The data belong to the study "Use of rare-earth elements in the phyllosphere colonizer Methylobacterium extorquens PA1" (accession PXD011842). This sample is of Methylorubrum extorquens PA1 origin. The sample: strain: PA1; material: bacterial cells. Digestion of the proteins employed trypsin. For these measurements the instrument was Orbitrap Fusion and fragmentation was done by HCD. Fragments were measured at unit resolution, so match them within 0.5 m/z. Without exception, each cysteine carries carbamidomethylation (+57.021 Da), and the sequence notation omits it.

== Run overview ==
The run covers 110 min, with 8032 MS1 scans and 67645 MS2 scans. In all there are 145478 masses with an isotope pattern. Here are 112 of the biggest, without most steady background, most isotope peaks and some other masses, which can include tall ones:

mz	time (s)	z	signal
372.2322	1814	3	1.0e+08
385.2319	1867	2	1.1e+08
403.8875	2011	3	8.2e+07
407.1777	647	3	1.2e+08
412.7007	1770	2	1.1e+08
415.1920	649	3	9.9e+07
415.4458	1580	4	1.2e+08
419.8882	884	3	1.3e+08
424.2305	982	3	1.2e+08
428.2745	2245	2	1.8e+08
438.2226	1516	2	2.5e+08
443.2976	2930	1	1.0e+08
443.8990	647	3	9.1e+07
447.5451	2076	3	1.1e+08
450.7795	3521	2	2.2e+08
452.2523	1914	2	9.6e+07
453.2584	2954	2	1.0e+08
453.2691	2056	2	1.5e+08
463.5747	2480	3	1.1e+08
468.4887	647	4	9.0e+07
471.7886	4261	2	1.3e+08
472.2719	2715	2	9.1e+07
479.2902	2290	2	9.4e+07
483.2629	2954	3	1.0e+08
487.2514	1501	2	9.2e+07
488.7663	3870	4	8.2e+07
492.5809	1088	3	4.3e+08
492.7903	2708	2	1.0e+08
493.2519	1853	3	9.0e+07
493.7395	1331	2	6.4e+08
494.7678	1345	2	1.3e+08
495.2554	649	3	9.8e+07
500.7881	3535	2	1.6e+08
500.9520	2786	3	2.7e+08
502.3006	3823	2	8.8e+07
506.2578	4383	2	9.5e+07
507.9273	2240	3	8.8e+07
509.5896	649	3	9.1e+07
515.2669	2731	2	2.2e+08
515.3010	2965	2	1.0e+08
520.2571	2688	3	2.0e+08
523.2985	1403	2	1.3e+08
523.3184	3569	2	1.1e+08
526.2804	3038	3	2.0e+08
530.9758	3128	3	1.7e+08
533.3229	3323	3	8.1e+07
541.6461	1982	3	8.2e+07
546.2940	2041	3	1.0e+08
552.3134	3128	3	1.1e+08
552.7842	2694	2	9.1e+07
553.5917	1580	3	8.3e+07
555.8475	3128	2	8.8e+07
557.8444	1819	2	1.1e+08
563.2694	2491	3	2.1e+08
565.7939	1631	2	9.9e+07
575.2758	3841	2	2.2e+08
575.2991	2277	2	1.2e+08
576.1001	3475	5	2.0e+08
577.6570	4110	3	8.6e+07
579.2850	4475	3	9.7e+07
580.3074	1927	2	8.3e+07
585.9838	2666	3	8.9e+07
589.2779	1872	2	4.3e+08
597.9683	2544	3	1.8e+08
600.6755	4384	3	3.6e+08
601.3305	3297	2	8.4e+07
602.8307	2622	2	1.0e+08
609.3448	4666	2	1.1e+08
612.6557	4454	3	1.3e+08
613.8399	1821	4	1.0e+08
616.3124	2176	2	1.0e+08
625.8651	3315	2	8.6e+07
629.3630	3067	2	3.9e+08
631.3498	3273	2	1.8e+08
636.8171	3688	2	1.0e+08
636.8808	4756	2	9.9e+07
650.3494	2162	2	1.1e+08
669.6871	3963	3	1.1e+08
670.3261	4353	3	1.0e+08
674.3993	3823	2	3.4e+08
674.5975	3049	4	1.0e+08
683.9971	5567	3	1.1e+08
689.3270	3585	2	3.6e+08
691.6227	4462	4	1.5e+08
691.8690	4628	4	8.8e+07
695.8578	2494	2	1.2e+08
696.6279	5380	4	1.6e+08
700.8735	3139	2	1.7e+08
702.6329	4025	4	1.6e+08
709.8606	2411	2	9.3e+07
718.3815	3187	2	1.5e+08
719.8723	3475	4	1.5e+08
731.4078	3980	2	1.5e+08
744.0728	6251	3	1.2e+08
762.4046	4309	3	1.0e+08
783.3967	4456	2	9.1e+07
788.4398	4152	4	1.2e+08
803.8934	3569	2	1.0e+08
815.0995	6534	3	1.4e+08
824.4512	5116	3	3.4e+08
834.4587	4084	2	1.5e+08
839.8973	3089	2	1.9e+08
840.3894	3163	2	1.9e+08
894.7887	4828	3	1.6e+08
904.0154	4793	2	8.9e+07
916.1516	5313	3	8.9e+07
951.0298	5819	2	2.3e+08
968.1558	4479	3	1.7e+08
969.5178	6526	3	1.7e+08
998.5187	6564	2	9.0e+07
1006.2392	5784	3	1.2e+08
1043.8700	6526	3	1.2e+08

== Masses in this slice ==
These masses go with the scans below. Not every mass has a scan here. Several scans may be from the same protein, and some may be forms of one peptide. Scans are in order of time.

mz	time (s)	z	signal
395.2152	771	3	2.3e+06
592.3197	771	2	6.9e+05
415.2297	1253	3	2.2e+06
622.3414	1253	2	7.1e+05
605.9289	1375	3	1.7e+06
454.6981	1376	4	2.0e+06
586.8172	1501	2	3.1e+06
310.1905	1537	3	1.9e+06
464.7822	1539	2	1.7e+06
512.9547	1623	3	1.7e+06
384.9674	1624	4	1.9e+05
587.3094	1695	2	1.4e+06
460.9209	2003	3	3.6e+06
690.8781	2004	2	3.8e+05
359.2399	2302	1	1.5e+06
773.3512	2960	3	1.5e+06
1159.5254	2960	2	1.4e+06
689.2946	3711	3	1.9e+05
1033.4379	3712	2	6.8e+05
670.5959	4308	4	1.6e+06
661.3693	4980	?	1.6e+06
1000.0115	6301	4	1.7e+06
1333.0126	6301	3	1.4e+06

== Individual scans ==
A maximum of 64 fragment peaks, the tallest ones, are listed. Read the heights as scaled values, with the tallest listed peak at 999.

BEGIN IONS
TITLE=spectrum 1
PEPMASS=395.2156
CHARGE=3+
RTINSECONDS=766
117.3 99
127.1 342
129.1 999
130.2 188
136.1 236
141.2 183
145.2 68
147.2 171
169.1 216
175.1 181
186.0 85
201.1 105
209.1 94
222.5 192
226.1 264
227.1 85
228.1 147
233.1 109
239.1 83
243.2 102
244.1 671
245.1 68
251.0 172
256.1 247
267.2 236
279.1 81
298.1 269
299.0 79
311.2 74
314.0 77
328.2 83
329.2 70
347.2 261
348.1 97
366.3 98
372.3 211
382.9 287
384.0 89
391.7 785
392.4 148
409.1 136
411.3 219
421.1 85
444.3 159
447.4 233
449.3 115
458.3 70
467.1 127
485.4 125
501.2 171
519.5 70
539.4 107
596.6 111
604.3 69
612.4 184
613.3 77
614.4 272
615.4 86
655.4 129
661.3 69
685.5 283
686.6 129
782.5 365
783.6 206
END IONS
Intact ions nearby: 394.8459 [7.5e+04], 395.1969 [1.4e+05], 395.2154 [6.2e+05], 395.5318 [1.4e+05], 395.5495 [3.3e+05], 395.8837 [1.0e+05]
Fragment assignments:
129.1,b2
391.7,y7++
244.1,y2
782.5,y7
614.4,y5
372.3,y3
783.6,y7 iso1
147.2,y1
485.4,y4
615.4,y5 iso1
Proposed peptide: GAGSEPAEIKPK (confidence 0.99)

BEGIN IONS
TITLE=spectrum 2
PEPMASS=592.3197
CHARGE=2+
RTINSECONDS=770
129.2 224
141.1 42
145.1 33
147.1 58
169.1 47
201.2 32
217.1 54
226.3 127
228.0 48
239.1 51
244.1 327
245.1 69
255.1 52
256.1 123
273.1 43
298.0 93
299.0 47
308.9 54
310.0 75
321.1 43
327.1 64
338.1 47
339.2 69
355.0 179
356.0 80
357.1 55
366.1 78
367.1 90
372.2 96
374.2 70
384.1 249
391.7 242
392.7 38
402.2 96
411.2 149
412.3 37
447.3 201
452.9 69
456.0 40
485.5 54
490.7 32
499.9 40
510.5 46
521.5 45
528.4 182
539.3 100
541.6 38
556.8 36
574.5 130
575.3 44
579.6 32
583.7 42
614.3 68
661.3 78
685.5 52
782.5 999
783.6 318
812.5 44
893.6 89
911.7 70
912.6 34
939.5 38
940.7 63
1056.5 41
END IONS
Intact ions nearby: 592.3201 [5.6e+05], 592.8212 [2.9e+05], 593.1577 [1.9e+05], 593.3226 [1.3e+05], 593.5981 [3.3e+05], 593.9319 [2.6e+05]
Same neutral mass as scan 1, at another charge and at about the same time. Shared peaks include scan 1's b2, y1, y2, y3, y4, y5, y7 and y7++.
Fragment assignments:
782.5,y7
244.1,y2
783.6,y7 iso1
384.1,b5-H2O
391.7,y7++
129.2,b2
447.3,y8-H2O++
528.4,y10++
226.3,y2-H2O
372.2,y3
402.2,b5
893.6,y8-H2O
911.7,y8
374.2,a5
614.3,y5
940.7,b10
147.1,y1
485.5,y4
685.5,y6
255.1,b4-H2O
812.5,b9
273.1,b4
499.9,y9++
Proposed peptide: GAGSEPAEIKPK (confidence 0.99)

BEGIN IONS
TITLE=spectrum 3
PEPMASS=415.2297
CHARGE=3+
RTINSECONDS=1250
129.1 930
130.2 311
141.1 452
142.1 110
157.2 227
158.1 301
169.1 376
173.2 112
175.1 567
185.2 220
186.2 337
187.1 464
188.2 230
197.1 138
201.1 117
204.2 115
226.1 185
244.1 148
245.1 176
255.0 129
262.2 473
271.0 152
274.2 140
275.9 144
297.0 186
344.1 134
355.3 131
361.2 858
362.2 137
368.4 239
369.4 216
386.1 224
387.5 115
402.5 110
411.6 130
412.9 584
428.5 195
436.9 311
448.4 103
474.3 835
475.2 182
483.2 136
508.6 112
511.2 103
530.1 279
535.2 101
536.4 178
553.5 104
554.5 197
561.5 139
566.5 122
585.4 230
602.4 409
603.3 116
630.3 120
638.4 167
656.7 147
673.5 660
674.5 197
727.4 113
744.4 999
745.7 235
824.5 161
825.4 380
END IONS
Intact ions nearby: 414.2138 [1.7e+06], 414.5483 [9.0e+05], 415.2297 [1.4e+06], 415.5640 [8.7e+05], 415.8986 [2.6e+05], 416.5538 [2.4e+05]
Fragment assignments:
744.4,y7
361.2,y3
474.3,y4
673.5,y6
175.1,y1
262.2,y2
602.4,y5
169.1,b2-NH3
186.2,b2
436.9,y8++
158.1,a2
530.1,y10++
674.5,y6 iso1
475.2,y4 iso1
245.1,y2-NH3
244.1,y2-H2O
362.2,y3 iso1
603.3,y5 iso1
727.4,y7-NH3
535.2,b11++
Proposed peptide: ANADKAAQLVSR (confidence 0.99)

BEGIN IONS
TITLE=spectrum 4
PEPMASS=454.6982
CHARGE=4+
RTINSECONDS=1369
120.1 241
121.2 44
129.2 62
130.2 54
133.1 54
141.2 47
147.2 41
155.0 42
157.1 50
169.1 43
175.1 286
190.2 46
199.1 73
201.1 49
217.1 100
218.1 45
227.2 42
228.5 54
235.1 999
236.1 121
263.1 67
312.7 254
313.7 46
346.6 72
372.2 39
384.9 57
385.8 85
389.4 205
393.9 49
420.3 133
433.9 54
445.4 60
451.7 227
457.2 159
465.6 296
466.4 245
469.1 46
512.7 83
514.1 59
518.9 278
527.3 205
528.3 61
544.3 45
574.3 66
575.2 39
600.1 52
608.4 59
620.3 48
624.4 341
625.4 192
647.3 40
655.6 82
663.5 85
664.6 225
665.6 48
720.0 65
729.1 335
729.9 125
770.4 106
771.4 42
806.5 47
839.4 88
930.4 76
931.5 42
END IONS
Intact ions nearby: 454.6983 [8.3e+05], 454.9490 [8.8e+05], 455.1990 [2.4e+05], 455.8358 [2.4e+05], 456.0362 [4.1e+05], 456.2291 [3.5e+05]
Fragment assignments:
235.1,a2
624.4,y6
729.1,y12++
175.1,y1
518.9,y13+++
312.7,y6++
120.1,imm(F)
664.6,y11++
527.3,y5
457.2,y8++
655.6,y11-H2O++
263.1,b2
528.3,y5 iso1
Proposed peptide: DFPEEREECPAGSHR (confidence 0.99)

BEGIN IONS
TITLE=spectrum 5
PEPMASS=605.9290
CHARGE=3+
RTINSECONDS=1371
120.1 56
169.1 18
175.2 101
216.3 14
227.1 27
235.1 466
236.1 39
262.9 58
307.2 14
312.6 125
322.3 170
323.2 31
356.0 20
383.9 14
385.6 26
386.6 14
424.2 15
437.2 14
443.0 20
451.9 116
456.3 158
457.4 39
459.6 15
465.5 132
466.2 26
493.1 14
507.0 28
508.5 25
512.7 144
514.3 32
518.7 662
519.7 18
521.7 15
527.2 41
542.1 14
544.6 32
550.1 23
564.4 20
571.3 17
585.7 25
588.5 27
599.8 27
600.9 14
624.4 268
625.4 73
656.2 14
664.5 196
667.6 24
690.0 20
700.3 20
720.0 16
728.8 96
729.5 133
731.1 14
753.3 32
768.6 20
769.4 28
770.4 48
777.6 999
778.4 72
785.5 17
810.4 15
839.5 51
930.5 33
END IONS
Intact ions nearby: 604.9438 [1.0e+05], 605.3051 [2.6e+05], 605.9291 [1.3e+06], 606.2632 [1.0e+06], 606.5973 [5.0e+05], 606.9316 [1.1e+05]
Same neutral mass as scan 4, in a different charge state and at about the same time. Shared peaks include scan 4's y1, y5, y6, y6++, y11++, y12++ and y13+++.
Fragment assignments:
777.6,y13++
518.7,y13+++
235.1,a2
624.4,y6
664.5,y11++
456.3,y4
512.7,y9-H2O++ or y13-H2O+++
312.6,y6++
175.2,y1
728.8,y12++
625.4,y6 iso1
120.1,imm(F)
527.2,y5
599.8,y10++
Proposed peptide: DFPEEREECPAGSHR (confidence 0.99)

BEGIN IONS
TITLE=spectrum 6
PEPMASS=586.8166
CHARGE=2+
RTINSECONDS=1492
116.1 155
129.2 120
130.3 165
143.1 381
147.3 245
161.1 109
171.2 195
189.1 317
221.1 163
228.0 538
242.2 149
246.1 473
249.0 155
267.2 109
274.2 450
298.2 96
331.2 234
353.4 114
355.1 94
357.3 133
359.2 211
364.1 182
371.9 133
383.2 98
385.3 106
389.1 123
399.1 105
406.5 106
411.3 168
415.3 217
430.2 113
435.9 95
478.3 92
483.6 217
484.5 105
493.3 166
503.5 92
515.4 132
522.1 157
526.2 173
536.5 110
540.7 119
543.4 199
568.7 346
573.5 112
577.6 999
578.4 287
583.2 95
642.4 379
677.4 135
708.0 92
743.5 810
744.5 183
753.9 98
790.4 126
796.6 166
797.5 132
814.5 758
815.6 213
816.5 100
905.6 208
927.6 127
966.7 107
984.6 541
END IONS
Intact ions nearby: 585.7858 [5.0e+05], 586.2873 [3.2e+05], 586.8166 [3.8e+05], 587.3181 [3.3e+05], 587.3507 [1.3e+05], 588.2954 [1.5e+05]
Fragment assignments:
577.6,prec-H2O++
743.5,y7
814.5,y8
984.6,y10
246.1,b3
642.4,y6
189.1,b2
147.3,y1
331.2,a4
415.3,y4
815.6,y8 iso1
359.2,b4
543.4,y5
171.2,b2-H2O
744.5,y7 iso1
927.6,y9
129.2,y1-H2O
430.2,b5
161.1,a2
Proposed peptide: STGLATVQNGPK (confidence 0.99)

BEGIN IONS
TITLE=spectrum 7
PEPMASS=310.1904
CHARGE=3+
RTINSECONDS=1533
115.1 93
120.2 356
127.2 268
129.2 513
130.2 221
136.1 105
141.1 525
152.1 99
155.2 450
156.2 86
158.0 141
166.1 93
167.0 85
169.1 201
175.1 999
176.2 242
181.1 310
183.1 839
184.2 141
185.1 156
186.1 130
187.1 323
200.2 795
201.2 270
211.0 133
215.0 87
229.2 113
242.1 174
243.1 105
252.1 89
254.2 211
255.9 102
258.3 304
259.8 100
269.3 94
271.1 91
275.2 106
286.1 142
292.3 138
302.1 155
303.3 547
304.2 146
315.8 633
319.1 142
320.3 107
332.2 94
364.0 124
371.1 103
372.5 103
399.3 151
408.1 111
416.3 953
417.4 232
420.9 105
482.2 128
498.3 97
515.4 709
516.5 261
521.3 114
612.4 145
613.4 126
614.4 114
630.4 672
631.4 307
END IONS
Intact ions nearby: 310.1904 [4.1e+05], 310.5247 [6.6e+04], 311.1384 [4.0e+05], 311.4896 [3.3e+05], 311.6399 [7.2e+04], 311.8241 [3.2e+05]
Fragment assignments:
175.1,y1
416.3,y3
515.4,y4
630.4,y5
315.8,y5++
303.3,y2
631.4,y5 iso1
258.3,y4++
516.5,y4 iso1
417.4,y3 iso1
286.1,y2-NH3
372.5,y6++
Proposed peptide: ANIDVLKR (confidence 0.99)

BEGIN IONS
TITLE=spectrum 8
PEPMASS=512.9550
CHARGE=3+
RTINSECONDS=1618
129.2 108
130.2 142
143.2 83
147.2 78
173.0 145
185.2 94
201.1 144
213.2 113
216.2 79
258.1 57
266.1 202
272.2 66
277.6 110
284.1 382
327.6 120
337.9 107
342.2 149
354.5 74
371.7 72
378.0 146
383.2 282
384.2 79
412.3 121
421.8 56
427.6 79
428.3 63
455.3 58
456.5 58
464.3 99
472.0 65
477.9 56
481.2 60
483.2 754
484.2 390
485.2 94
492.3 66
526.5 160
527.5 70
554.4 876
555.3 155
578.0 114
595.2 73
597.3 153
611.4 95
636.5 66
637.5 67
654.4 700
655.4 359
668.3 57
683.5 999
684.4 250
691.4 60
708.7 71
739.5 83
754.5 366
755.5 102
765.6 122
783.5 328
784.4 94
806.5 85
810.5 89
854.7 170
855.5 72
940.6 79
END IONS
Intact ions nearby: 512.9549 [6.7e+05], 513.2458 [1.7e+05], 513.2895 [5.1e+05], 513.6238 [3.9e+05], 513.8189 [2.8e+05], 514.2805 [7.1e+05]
Fragment assignments:
683.5,b7
554.4,b6
483.2,b5
654.4,y6
284.1,y2
754.5,b8
655.4,y6 iso1
783.5,y7
383.2,y3
684.4,b7 iso1
266.1,y2-H2O
854.7,y8
526.5,a6
555.3,b6 iso1
597.3,y5
342.2,b7++
378.0,b8++
130.2,y1-NH3
412.3,b4
578.0,b12++
277.6,b6++
129.2,a1 or y1-H2O
755.5,b8 iso1
784.4,y7 iso1
940.6,b10
384.2,y3 iso1
147.2,y1
855.5,y8 iso1
636.5,y6-H2O
492.3,y9++
Proposed peptide: RIAAAAEAEGITVHK (confidence 0.99)

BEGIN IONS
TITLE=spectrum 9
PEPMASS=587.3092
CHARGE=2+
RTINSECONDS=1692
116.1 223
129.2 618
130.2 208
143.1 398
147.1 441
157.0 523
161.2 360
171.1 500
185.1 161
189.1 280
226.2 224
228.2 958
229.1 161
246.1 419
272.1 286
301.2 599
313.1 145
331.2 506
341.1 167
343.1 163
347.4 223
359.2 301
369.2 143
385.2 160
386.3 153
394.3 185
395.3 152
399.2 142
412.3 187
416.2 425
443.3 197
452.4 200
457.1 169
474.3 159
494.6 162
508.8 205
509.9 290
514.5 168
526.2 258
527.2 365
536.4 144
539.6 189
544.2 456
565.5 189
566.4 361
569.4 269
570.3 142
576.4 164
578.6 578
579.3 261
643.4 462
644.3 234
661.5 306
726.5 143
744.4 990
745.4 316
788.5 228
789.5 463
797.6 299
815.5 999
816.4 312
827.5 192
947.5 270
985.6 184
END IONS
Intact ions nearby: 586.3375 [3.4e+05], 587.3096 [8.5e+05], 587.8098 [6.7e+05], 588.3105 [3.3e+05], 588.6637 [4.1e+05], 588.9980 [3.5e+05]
Compared with scan 6, this peptide measures about 0.99 Da heavier. Recurring here: scan 6's b2, b3, b4 and y1.
Fragment assignments:
815.5,y8
744.4,y7
228.2,b3-H2O
129.2,y1-H2O
301.2,y3
578.6,prec-H2O++
331.2,a4
171.1,b2-H2O
643.4,y6
544.2,y5
147.1,y1
416.2,y4
246.1,b3
161.2,a2
745.4,y7 iso1
816.4,y8 iso1
359.2,b4
189.1,b2
526.2,y5-H2O
644.3,y6 iso1
226.2,y2-H2O
412.3,b5-H2O
985.6,y10
341.1,b4-H2O
399.2,y4-NH3 or y8-H2O++
Proposed peptide: STGLATVQN[Deamidated]GPK (confidence 0.99)

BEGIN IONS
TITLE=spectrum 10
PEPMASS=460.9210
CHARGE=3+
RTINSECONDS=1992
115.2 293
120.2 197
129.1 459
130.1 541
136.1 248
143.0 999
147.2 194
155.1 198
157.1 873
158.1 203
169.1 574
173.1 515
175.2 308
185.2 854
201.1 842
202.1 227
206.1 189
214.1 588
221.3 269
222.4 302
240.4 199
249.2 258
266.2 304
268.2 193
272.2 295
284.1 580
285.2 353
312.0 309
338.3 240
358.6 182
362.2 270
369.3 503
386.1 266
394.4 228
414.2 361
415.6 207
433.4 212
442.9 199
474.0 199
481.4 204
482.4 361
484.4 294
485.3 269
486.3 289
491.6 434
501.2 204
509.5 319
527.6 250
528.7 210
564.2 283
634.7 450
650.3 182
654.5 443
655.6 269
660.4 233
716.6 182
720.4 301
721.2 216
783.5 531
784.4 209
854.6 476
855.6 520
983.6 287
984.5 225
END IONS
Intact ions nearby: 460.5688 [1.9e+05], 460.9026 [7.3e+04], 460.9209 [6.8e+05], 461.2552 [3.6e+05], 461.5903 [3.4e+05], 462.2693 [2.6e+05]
Against scan 8, the neutral mass is about 156.10 Da lighter. Shared peaks include scan 8's y1, y2, y6, y7 and y8.
Fragment assignments:
157.1,a2
185.2,b2
284.1,y2
783.5,y7
854.6,y8
129.1,y1-H2O
634.7,y13++
654.5,y6
266.2,y2-H2O
484.4,y4
983.6,y9
984.5,y9 iso1
147.2,y1
Proposed peptide: IAAAAEAEGITVHK (confidence 0.99)

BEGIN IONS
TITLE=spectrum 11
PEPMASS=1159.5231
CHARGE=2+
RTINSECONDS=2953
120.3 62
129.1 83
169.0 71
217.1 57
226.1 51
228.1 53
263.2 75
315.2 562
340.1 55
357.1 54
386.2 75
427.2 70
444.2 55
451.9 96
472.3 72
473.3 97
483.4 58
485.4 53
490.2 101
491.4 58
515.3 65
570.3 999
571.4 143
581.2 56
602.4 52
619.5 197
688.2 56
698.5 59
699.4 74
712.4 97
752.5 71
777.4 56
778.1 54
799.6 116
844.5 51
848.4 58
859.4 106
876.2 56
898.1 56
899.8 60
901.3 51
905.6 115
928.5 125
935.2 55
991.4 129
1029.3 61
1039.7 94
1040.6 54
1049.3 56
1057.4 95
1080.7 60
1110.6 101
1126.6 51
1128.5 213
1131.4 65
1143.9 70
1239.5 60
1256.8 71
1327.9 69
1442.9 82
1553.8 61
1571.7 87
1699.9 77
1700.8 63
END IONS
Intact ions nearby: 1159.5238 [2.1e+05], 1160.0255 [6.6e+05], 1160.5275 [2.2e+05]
Fragment assignments:
570.3,y6
315.2,y3
1128.5,y11
619.5,b5
571.4,y6 iso1
928.5,y9
799.6,y8
859.4,b8-NH3
1110.6,y11-H2O
490.2,b4
473.3,y5
1057.4,y10
1039.7,y10-H2O
1571.7,y15
129.1,y1-H2O
1442.9,y14
1699.9,y17
263.2,b2
386.2,y4
472.3,b4-H2O
1256.8,y12
1700.8,y17 iso1
1553.8,y15-H2O
1239.5,y12-NH3
698.5,y7
848.4,a8
777.4,y15-H2O++
876.2,b8
1040.6,y10-H2O iso1
Proposed peptide: FDLNEGAEGEQAEETQPSAPAK (confidence 0.99)

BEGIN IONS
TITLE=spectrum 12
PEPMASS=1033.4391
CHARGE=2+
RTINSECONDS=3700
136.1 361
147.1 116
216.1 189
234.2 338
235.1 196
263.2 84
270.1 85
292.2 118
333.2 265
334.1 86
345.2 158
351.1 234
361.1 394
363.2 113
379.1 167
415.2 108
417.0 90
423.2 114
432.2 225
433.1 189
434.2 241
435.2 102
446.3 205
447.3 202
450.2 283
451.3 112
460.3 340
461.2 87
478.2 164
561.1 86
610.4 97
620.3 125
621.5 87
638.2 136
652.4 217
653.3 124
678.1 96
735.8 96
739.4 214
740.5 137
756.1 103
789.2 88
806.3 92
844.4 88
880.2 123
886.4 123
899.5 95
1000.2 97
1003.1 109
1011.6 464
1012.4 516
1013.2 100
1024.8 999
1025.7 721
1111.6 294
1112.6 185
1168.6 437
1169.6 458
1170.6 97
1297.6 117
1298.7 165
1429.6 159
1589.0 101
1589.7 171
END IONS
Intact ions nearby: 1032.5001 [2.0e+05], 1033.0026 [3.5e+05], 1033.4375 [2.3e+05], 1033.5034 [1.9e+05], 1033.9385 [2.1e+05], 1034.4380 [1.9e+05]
Fragment assignments:
1024.8,prec-H2O++
1168.6,y11
361.1,b4-H2O
136.1,imm(Y)
460.3,b5-H2O
234.2,y2
1111.6,y10
450.2,a5
434.2,y4
652.4,y6
739.4,y7
216.1,b3
1112.6,y10 iso1
379.1,b4
478.2,b5
345.2,y3-H2O
638.2,b6
620.3,b6-H2O
886.4,y8
1297.6,y12
147.1,y1
363.2,y3
844.4,y15++
461.2,b5-H2O iso1
Proposed peptide: GGTYVCMEGPQFSSMAESK (confidence 0.99)

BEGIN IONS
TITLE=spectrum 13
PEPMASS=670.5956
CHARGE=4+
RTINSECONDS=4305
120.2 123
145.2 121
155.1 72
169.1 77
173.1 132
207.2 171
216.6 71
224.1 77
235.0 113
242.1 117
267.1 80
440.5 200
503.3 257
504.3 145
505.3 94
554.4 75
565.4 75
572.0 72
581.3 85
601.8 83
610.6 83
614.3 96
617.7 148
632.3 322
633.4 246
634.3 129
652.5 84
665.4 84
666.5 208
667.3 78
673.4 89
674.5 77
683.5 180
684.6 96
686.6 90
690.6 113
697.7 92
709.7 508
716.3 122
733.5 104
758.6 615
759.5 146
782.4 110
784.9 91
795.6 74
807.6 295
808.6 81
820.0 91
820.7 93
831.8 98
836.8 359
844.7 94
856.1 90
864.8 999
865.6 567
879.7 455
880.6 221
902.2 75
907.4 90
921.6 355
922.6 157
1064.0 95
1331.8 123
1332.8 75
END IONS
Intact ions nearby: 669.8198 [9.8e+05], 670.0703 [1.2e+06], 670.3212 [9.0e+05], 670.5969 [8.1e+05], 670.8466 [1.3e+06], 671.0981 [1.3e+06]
Fragment assignments:
758.6,y21+++
709.7,y20+++
879.7,y8
836.8,y23+++
807.6,y22+++
880.6,y8 iso1
440.5,y8++
683.5,y6
173.1,b2
120.2,imm(F)
1331.8,y12
716.3,y13++
145.2,a2
242.1,b3-H2O
690.6,y19+++
782.4,b8 or y7
684.6,y6 iso1
1064.0,y20++
784.9,y14++
820.0,y15++
652.5,y18+++
665.4,y6-H2O
1332.8,y12 iso1
554.4,b5
155.1,b2-H2O
Proposed peptide: ATSFFGNGCVAHVPFAHPVGPLLQR (confidence 0.99)

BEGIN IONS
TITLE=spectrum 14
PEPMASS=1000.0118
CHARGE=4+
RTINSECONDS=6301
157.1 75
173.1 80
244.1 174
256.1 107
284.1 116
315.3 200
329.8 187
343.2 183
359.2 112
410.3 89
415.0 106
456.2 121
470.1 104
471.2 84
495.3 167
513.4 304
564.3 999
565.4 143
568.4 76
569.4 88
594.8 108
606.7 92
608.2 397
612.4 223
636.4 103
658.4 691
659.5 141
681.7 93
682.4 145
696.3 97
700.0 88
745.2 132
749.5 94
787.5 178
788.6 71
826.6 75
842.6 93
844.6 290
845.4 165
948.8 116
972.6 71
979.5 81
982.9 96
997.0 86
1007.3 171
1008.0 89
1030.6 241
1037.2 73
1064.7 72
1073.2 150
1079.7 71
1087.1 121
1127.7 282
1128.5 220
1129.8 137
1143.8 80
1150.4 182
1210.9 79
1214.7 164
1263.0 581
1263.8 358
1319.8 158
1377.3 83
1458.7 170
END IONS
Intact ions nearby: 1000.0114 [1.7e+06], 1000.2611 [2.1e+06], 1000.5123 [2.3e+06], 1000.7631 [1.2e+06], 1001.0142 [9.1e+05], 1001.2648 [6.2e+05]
Fragment assignments:
564.3,y10++
658.4,y6
1263.0,y23++
608.2,y11++
513.4,b6
844.6,y8
1127.7,y10
1030.6,y9
612.4,b7
1128.5,y10 iso1
329.8,y6++
343.2,b4
787.5,y7
244.1,b3
1007.3,y18++
1458.7,y26++
845.4,y8 iso1
1214.7,y11
659.5,y6 iso1
359.2,y3
173.1,b2
157.1,y1-H2O
788.6,y7 iso1
972.6,y26+++
Proposed peptide: TAAVLGVIGGSGVYDLPGLEDVREEAITSPWGEPSDALR (confidence 0.90)

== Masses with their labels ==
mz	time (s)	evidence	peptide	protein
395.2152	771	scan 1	GAGSEPAEIKPK	Stringent starvation protein B (A0AAX3W985)
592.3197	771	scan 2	GAGSEPAEIKPK	Stringent starvation protein B (A0AAX3W985)
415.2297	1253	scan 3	ANADKAAQLVSR	mtnP
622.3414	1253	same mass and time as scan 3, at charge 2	ANADKAAQLVSR	mtnP
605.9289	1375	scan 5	DFPEEREECPAGSHR	mtnP
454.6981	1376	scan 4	DFPEEREECPAGSHR	mtnP
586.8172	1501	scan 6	STGLATVQNGPK	Stringent starvation protein B (A0AAX3W985)
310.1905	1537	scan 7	ANIDVLKR	mtnP
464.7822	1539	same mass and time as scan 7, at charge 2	ANIDVLKR	mtnP
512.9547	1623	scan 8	RIAAAAEAEGITVHK	mtnP
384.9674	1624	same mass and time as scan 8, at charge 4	RIAAAAEAEGITVHK	mtnP
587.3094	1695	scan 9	STGLATVQN[Deamidated]GPK	Stringent starvation protein B (A0AAX3W985)
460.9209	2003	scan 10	IAAAAEAEGITVHK	mtnP
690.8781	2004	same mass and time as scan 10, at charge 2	IAAAAEAEGITVHK	mtnP
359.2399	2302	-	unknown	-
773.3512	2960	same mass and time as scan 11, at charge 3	FDLNEGAEGEQAEETQPSAPAK	Stringent starvation protein B (A0AAX3W985)
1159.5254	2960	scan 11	FDLNEGAEGEQAEETQPSAPAK	Stringent starvation protein B (A0AAX3W985)
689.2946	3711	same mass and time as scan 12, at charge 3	GGTYVCMEGPQFSSMAESK	mtnP
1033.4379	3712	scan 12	GGTYVCMEGPQFSSMAESK	mtnP
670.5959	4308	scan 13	ATSFFGNGCVAHVPFAHPVGPLLQR	mtnP
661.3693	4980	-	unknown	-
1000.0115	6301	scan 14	TAAVLGVIGGSGVYDLPGLEDVREEAITSPWGEPSDALR	mtnP
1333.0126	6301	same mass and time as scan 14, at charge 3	TAAVLGVIGGSGVYDLPGLEDVREEAITSPWGEPSDALR	mtnP

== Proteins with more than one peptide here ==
- Scans 1, 2, 6, 9 and 11: 3 peptides of Stringent starvation protein B (KEC54_15005, A0AAX3W985, Methylorubrum extorquens). These scans cover residues 115-136 and 141-164 of its 217 residues.
- Scans 3, 4, 5, 7, 8, 10, 12, 13 and 14: 8 peptides of S-methyl-5'-thioadenosine phosphorylase (mtnP, A0A1S1PA46, Methylorubrum extorquens). These scans cover residues 2-40, 70-77, 115-173, 231-242 and 246-260 of its 291 residues.